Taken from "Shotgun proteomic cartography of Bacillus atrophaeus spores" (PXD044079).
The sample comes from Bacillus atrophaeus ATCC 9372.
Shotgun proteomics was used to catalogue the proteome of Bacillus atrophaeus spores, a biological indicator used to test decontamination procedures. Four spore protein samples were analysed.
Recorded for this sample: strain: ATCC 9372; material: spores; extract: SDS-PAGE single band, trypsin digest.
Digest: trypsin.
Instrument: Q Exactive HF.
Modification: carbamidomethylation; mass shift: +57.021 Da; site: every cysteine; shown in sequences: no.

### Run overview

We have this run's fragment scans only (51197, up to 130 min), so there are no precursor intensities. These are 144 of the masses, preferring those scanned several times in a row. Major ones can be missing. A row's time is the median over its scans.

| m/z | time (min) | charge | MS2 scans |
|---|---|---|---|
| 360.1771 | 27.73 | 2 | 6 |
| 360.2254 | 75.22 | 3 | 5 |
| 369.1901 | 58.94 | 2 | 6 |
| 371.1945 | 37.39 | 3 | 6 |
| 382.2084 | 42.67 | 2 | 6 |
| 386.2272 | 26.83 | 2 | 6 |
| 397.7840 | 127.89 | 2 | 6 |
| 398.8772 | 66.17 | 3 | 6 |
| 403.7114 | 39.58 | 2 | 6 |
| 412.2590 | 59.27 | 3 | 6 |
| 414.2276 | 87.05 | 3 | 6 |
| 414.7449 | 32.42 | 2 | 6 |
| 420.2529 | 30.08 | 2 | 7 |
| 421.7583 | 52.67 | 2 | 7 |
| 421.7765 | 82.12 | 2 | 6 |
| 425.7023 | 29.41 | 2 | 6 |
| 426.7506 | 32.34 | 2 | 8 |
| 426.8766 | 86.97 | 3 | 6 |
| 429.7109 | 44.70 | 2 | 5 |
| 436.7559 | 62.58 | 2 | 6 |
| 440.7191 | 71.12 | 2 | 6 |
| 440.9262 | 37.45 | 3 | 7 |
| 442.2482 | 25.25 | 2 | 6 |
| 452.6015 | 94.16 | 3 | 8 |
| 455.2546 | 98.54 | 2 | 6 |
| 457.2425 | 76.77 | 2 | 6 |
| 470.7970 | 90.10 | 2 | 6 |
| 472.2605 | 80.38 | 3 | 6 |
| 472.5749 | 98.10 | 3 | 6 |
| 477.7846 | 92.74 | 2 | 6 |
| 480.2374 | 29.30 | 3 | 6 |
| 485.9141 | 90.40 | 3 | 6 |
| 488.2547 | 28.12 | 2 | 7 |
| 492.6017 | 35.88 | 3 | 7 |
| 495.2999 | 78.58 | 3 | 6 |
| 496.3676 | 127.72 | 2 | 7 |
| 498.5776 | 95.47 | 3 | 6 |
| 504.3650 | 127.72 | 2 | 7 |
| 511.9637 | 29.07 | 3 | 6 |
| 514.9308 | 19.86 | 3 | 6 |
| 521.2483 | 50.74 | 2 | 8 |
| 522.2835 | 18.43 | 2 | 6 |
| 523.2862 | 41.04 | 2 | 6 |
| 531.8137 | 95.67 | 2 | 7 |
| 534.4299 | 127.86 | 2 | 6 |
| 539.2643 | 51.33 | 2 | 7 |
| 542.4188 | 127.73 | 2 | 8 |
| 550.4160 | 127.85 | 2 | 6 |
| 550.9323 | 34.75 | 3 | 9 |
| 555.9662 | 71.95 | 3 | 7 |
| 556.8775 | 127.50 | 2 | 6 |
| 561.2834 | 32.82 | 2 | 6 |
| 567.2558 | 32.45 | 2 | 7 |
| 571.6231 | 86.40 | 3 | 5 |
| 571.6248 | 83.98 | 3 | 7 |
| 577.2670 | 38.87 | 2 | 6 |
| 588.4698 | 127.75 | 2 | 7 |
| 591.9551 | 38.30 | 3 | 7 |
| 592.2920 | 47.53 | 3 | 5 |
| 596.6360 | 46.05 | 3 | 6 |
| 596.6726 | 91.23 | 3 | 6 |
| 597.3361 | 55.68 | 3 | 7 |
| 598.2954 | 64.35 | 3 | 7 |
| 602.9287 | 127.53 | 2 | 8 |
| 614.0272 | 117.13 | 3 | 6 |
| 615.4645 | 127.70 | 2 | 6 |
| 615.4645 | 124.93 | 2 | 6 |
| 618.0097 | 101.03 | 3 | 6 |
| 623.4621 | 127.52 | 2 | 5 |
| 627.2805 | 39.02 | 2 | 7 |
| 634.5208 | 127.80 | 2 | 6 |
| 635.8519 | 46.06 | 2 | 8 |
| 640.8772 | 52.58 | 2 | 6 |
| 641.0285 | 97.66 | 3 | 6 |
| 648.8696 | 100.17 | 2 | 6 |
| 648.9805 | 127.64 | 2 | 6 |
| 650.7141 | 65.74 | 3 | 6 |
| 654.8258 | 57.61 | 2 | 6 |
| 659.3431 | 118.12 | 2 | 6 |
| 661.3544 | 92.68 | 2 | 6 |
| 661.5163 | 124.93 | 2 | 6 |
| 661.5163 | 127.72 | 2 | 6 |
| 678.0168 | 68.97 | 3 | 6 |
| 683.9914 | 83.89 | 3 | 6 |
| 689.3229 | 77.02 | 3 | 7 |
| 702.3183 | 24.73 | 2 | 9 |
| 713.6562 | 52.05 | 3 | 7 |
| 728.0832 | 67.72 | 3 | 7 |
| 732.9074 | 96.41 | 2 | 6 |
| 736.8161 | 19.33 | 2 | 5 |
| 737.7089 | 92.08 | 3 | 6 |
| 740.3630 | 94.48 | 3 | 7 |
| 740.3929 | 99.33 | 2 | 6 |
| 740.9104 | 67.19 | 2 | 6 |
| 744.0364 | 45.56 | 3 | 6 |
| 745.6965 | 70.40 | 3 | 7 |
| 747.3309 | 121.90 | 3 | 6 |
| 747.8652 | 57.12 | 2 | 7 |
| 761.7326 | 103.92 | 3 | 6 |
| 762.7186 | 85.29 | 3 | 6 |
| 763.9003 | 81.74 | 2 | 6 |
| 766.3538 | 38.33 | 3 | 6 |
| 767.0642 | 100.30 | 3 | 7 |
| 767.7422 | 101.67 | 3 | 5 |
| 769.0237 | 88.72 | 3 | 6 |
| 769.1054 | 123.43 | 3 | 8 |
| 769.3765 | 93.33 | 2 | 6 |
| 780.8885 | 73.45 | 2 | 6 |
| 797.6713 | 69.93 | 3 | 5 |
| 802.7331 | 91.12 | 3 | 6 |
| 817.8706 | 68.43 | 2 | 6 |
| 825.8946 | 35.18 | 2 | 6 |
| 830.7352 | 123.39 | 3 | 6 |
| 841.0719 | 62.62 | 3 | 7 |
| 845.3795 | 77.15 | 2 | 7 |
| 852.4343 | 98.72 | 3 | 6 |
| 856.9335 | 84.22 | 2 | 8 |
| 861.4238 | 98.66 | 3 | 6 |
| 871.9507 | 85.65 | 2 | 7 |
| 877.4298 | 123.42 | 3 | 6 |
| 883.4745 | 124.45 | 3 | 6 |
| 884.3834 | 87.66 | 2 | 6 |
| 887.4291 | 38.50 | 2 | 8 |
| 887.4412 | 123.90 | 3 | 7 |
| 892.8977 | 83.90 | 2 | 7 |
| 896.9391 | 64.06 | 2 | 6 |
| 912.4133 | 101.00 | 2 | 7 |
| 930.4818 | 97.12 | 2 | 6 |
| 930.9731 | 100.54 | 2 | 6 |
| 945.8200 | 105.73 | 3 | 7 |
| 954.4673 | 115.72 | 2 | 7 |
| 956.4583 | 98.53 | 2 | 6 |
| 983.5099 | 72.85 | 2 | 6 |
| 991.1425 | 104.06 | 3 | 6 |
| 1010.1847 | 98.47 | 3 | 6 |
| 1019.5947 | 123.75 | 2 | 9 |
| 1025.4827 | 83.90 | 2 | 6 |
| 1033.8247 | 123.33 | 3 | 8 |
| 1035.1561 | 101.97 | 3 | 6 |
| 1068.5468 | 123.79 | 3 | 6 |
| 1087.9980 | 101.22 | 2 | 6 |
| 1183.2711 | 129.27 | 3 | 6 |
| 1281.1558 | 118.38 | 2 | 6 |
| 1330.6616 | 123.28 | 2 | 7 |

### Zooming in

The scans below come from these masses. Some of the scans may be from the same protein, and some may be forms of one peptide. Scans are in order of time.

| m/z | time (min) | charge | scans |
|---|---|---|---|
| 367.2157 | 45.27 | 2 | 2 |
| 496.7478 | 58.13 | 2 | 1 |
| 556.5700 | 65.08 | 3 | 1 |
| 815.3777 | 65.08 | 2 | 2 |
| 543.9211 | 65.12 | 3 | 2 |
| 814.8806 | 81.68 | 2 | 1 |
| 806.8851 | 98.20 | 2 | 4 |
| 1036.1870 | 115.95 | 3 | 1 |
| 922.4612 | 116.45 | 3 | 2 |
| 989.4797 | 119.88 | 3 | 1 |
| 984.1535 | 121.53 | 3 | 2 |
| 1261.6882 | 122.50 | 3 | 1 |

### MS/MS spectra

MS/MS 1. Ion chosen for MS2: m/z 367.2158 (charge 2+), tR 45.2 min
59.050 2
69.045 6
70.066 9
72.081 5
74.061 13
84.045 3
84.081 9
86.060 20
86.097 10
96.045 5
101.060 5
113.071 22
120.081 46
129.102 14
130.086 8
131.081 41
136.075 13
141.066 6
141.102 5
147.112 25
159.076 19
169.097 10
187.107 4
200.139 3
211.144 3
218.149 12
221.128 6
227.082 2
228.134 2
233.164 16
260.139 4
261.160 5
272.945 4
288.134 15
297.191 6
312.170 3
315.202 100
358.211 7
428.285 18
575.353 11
Assigned peaks:
Imm-P 70.066
Imm-T 74.061
Imm-K-NH3 84.081
Imm-L/I 86.097
Imm-F 120.081
y1-H2O 129.102
y1-NH3 130.086
a2 131.081
b2-H2O 141.066
PA-CO internal 141.102
y1 147.112
b2 159.076
PA internal 169.097
y2-H2O 200.139
LP internal 211.144
y2 218.149
FL-CO internal 233.164
FL internal 261.160
b3-H2O 288.134
y3-H2O 297.191
y3 315.202
precursor-H2O++ 358.211
y4 428.285
y5 575.353
Interpretation: GTFLPAK
Probability correct: 0.99
Source protein: Probable nitronate monooxygenase (BATR1942_13470, A0ABN3ZDC5)

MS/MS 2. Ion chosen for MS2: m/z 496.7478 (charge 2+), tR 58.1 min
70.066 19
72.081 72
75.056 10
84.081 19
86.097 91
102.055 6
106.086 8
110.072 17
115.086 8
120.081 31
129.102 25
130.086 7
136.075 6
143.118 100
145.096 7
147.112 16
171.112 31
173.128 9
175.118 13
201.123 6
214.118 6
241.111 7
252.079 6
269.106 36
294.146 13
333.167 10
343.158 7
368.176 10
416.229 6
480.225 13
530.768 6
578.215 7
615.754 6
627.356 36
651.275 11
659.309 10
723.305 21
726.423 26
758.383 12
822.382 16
Assigned peaks:
Imm-V 72.081
Imm-K-NH3 84.081
Imm-L/I 86.097
Imm-E 102.055
y1-H2O 129.102
y1-NH3 130.086
a2 143.118
y1 147.112
b2 171.112
VN internal 214.118
y2 294.146
VNE internal 343.158
y3-CH4SO 416.229
y3 480.225
y5-CH4SO 659.309
y5 723.305
y6-CH4SO 758.383
y6 822.382
Interpretation: GIVNEWM(+15.99)K
Probability correct: 0.99
Source protein: Probable nitronate monooxygenase (BATR1942_13470, A0ABN3ZDC5)

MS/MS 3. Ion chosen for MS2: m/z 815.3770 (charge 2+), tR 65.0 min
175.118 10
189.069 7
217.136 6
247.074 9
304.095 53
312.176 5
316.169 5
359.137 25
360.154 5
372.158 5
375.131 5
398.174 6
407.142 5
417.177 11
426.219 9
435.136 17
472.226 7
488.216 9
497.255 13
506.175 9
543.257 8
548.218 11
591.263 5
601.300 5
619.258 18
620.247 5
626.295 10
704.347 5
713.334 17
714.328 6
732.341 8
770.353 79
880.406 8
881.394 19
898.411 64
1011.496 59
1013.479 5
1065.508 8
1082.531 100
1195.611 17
Assigned peaks:
y1 175.118
b2 189.069
MD internal 247.074
b3 304.095
y2 312.176
MIA internal 316.169
a4 407.142
y4 426.219
b4 435.136
y5 497.255
b5 548.218
a6 591.263
b6 619.258
y6 626.295
a7 704.347
y7 713.334
b7-H2O 714.328
b7 732.341
y8 770.353
y9-H2O 880.406
y9-NH3 881.394
y9 898.411
y10 1011.496
y11-NH3 1065.508
y11 1082.531
y12 1195.611
Interpretation: GMDMIALQGSEAGGHR
Probability correct: 0.99
Source protein: Probable nitronate monooxygenase (BATR1942_13470, A0ABN3ZDC5)

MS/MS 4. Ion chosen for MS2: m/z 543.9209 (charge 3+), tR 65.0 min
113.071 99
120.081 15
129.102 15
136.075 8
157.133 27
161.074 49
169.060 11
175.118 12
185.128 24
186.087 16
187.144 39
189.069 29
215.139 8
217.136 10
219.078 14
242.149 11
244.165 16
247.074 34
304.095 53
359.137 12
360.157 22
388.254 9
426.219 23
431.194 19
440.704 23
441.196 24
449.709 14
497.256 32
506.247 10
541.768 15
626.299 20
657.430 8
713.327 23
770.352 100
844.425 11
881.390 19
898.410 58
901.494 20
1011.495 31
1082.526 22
Same neutral mass as scan 3, in a different charge state and at about the same time. Recurring here: scan 3's y4, y5, y6, y7, y8, y9, y10 and y11.
Assigned peaks:
IA-CO internal 157.133
a2 161.074
y1 175.118
IA internal 185.128
QG internal 186.087
b2 189.069
MD-CO internal 219.078
LQ internal 242.149
MD internal 247.074
b3 304.095
DMI internal 360.157
y4 426.219
DMIA internal 431.194
y9-H2O++ 440.704
y9-NH3++ 441.196
y9++ 449.709
y5 497.256
y10++ 506.247
y11++ 541.768
y6 626.299
y7 713.327
y8 770.352
y9-NH3 881.390
y9 898.410
y10 1011.495
y11 1082.526
Interpretation: GMDMIALQGSEAGGHR
Probability correct: 0.99
Source protein: Probable nitronate monooxygenase (BATR1942_13470, A0ABN3ZDC5)

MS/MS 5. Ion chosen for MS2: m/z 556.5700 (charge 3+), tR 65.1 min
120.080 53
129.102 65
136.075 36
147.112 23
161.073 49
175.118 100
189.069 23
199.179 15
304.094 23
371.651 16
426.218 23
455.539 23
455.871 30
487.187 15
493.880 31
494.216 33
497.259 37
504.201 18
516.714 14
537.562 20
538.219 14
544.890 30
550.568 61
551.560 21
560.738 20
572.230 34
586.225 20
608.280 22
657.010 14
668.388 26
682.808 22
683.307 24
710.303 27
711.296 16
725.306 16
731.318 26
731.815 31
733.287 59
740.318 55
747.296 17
Assigned peaks:
a2 161.073
y1 175.118
b2 189.069
b3 304.094
y4 426.218
y13+++ 455.539
y13+++ isotope 455.871
y14+++ 493.880
y14+++ isotope 494.216
y5 497.259
y10-NH3++ 516.714
y15+++ 537.562
precursor-H2O+++ 550.568
y11++ 560.738
y12-H2O++ 608.280
y13++ 682.808
y13++ isotope 683.307
y14-H2O++ 731.318
y14-NH3++ 731.815
y14++ 740.318
b15++ 747.296
Interpretation: GMDMIALQGSEAGGHR with a calcium ion in place of two protons (+37.947 Da) (unlocalised)
Probability correct: 0.40
Source protein: Probable nitronate monooxygenase (BATR1942_13470, A0ABN3ZDC5), if the peptide is right

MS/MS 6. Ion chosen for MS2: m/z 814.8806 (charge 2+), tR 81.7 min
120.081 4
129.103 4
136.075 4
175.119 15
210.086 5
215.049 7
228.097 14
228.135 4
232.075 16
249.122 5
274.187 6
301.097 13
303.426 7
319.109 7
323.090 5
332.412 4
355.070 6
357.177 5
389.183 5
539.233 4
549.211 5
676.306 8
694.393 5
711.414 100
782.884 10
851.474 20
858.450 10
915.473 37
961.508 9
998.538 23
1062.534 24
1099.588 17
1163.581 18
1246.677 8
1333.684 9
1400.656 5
Assigned peaks:
Imm-F 120.081
y1 175.119
b2 232.075
FT internal 249.122
y2 274.187
b3-H2O 301.097
b3 319.109
b5-H2O 549.211
y7-NH3 694.393
y7 711.414
precursor-CH4SO++ 782.884
y9-CH4SO 851.474
y8 858.450
y9 915.473
y10-CH4SO 998.538
y10 1062.534
y11-CH4SO 1099.588
y11 1163.581
y13-CH4SO 1333.684
Interpretation: ACSFTFGM(+15.99)PPAATVR
Probability correct: 0.99
Source protein: Probable nitronate monooxygenase (BATR1942_13470, A0ABN3ZDC5)

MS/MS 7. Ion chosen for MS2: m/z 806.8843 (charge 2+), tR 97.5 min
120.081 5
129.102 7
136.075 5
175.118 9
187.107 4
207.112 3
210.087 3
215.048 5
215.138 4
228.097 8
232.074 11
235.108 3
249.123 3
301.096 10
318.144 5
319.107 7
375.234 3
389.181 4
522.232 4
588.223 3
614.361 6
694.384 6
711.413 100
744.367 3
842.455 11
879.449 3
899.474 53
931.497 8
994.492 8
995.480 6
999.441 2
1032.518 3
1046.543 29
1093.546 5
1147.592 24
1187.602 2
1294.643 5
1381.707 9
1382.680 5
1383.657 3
Against scan 6, this peptide measures about 15.99 Da lighter. Shared peaks include that scan's b2, b3, y1 and y7. Shifted by that mass: scan 6's y8 to 842.455, y9 to 899.474, y10 to 1046.543, y11 to 1147.592.
Assigned peaks:
Imm-F 120.081
y1 175.118
SF-CO internal 207.112
b2 232.074
SF internal 235.108
FT internal 249.123
b3-H2O 301.096
b3 319.107
y3 375.234
y6 614.361
y7-NH3 694.384
y7 711.413
y8 842.455
y9 899.474
y10 1046.543
y11 1147.592
Interpretation: ACSFTFGMPPAATVR
Probability correct: 0.99
Source protein: Probable nitronate monooxygenase (BATR1942_13470, A0ABN3ZDC5)

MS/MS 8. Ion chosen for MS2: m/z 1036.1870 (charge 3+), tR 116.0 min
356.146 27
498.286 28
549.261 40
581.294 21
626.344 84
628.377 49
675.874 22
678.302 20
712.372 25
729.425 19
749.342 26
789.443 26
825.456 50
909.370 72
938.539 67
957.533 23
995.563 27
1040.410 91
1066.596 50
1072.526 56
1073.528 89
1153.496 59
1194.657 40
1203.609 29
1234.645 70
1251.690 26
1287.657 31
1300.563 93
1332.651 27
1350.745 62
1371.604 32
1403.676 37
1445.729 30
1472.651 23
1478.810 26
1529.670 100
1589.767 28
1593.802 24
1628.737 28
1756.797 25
Assigned peaks:
b10++ 498.286
y5 549.261
b13++ 626.344
b14++ 675.874
y6 678.302
b7 712.372
y7 749.342
b16++ 789.443
b8 825.456
y8 909.370
b9 938.539
b10 995.563
y9 1040.410
b11 1066.596
y10 1153.496
b12 1194.657
b13-NH3 1234.645
b13 1251.690
y11 1300.563
b14 1350.745
y12 1371.604
y13 1472.651
b15 1478.810
y14 1529.670
y15 1628.737
y16 1756.797
Interpretation: RGVQAAEILGAQGVQVGTAFLMCAESEASR
Probability correct: 0.99
Source protein: Probable nitronate monooxygenase (BATR1942_13470, A0ABN3ZDC5)

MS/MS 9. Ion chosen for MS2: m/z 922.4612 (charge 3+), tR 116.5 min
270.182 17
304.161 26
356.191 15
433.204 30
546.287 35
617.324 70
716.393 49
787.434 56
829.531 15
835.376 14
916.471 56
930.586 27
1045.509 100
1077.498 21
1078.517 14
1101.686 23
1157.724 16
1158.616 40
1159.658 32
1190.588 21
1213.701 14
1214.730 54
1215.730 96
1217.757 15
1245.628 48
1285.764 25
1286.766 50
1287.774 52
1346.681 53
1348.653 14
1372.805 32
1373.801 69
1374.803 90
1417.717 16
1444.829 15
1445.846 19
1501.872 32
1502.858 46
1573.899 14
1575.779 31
Assigned peaks:
y2 304.161
y3 433.204
y4 546.287
y5 617.324
y6 716.393
y7 787.434
y8 916.471
y9 1045.509
b9 1077.498
b10 1190.588
y11 1245.628
y12 1346.681
b12 1348.653
y13 1417.717
y15 1575.779
Interpretation: ELKDNGCFLIGTATSIEEAVALEER
Probability correct: 0.99
Source protein: Probable nitronate monooxygenase (BATR1942_13470, A0ABN3ZDC5)

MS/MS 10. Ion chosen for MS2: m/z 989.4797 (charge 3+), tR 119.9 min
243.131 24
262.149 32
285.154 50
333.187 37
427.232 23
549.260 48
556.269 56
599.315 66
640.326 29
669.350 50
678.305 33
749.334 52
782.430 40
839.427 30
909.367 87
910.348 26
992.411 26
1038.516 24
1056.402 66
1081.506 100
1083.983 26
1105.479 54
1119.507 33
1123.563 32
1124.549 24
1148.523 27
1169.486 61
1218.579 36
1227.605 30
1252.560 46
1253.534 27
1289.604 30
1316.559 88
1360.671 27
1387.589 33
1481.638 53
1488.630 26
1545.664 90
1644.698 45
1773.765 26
Relative to scan 8, the neutral mass is about 140.12 Da lighter. The peaks in common include that scan's y5, y6, y7 and y8. Shifted by that mass: that scan's y15 to 1488.630 (y13 here).
Assigned peaks:
EI internal 243.131
y2 262.149
b3 285.154
y3 333.187
b5 427.232
y5 549.260
b6 556.269
b7 669.350
y6 678.305
y7 749.334
b8 782.430
y8 909.367
y9-CH4SO 992.411
y9 1056.402
y21-H2O++ 1083.983
y10 1169.486
y11-CH4SO 1252.560
y11 1316.559
y12 1387.589
y13 1488.630
y14 1545.664
Interpretation: GVQAAEILGAQGVQVGTAFLM(+15.99)CAESEASR
Probability correct: 0.99
Source protein: Probable nitronate monooxygenase (BATR1942_13470, A0ABN3ZDC5)

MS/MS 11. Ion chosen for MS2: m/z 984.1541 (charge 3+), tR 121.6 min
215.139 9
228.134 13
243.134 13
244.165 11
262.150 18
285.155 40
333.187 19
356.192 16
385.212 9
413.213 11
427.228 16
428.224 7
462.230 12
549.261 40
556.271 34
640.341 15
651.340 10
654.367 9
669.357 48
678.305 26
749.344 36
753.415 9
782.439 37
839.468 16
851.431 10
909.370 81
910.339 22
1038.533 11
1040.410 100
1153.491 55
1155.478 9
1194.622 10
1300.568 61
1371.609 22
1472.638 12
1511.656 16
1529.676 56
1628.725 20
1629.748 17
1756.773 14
Relative to scan 10, this peptide measures about 15.98 Da lighter. The peaks in common include scan 10's b7, b8, y2, y3, y5, y6, y7 and y8. Shifted by that mass: scan 10's y9 to 1040.410, y10 to 1153.491, y11 to 1300.568, y12 to 1371.609, y13 to 1472.638.
Assigned peaks:
EI-CO internal 215.139
VQ internal 228.134
EI internal 243.134
y2 262.150
b3 285.155
y3 333.187
b4 356.192
QGVQ internal 413.213
b5 427.228
y4 462.230
y5 549.261
b6 556.271
b7-H2O 651.340
b7 669.357
y6 678.305
y7 749.344
b8 782.439
b9 839.468
y8 909.370
y9 1040.410
y10 1153.491
y11 1300.568
y12 1371.609
y13 1472.638
y14-H2O 1511.656
y14 1529.676
y15 1628.725
Interpretation: GVQAAEILGAQGVQVGTAFLMCAESEASR
Probability correct: 0.99
Source protein: Probable nitronate monooxygenase (BATR1942_13470, A0ABN3ZDC5)

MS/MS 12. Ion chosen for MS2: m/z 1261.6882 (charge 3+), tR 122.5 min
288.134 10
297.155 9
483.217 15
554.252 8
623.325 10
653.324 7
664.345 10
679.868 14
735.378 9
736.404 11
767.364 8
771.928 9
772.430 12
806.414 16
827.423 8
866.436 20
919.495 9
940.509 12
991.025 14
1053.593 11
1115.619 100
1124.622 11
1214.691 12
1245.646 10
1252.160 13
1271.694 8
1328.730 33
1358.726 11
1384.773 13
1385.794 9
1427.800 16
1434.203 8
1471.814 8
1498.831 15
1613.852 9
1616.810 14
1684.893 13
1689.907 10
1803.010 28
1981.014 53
Assigned peaks:
b3-H2O 288.134
PQA internal 297.155
PQAAD internal 483.217
PQAADA internal 554.252
b13++ 623.325
y6 664.345
b14++ 679.868
y7 735.378
b15++ 736.404
b16++ 771.928
b8 772.430
y8 806.414
y9 919.495
y20++ 991.025
y11 1115.619
y12 1214.691
b13 1245.646
y13 1328.730
b14 1358.726
y14 1427.800
b15 1471.814
y15 1498.831
y16 1613.852
y17 1684.893
b17 1689.907
b18 1803.010
Interpretation: GTFLPAKGESSLGLIAFIPQAADAVNVPVIAAGGIFDR
Probability correct: 0.90
Source protein: Probable nitronate monooxygenase (BATR1942_13470, A0ABN3ZDC5)

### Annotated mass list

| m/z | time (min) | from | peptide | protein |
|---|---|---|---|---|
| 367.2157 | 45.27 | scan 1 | GTFLPAK | Probable nitronate monooxygenase (A0ABN3ZDC5) |
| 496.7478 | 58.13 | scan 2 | GIVNEWM(+15.99)K | Probable nitronate monooxygenase (A0ABN3ZDC5) |
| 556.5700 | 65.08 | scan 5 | GMDMIALQGSEAGGHR with a calcium ion in place of two protons (+37.947 Da) (unlocalised) (only a guess) | Probable nitronate monooxygenase (A0ABN3ZDC5), if the peptide is right |
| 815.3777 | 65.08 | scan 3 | GMDMIALQGSEAGGHR | Probable nitronate monooxygenase (A0ABN3ZDC5) |
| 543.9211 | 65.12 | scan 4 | GMDMIALQGSEAGGHR | Probable nitronate monooxygenase (A0ABN3ZDC5) |
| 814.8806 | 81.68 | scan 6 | ACSFTFGM(+15.99)PPAATVR | Probable nitronate monooxygenase (A0ABN3ZDC5) |
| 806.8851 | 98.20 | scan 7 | ACSFTFGMPPAATVR | Probable nitronate monooxygenase (A0ABN3ZDC5) |
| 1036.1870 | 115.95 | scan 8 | RGVQAAEILGAQGVQVGTAFLMCAESEASR | Probable nitronate monooxygenase (A0ABN3ZDC5) |
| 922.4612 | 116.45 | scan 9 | ELKDNGCFLIGTATSIEEAVALEER | Probable nitronate monooxygenase (A0ABN3ZDC5) |
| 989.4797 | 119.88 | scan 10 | GVQAAEILGAQGVQVGTAFLM(+15.99)CAESEASR | Probable nitronate monooxygenase (A0ABN3ZDC5) |
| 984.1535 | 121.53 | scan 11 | GVQAAEILGAQGVQVGTAFLMCAESEASR | Probable nitronate monooxygenase (A0ABN3ZDC5) |
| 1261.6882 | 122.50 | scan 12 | GTFLPAKGESSLGLIAFIPQAADAVNVPVIAAGGIFDR | Probable nitronate monooxygenase (A0ABN3ZDC5) |

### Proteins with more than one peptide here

- Scans 1, 2, 3, 4, 6, 7, 8, 9, 10, 11 and 12: 8 peptides of Probable nitronate monooxygenase (BATR1942_13470, A0ABN3ZDC5). These scans cover residues 124-247 and 274-281 of its 341 residues. Scan 5 may belong here too.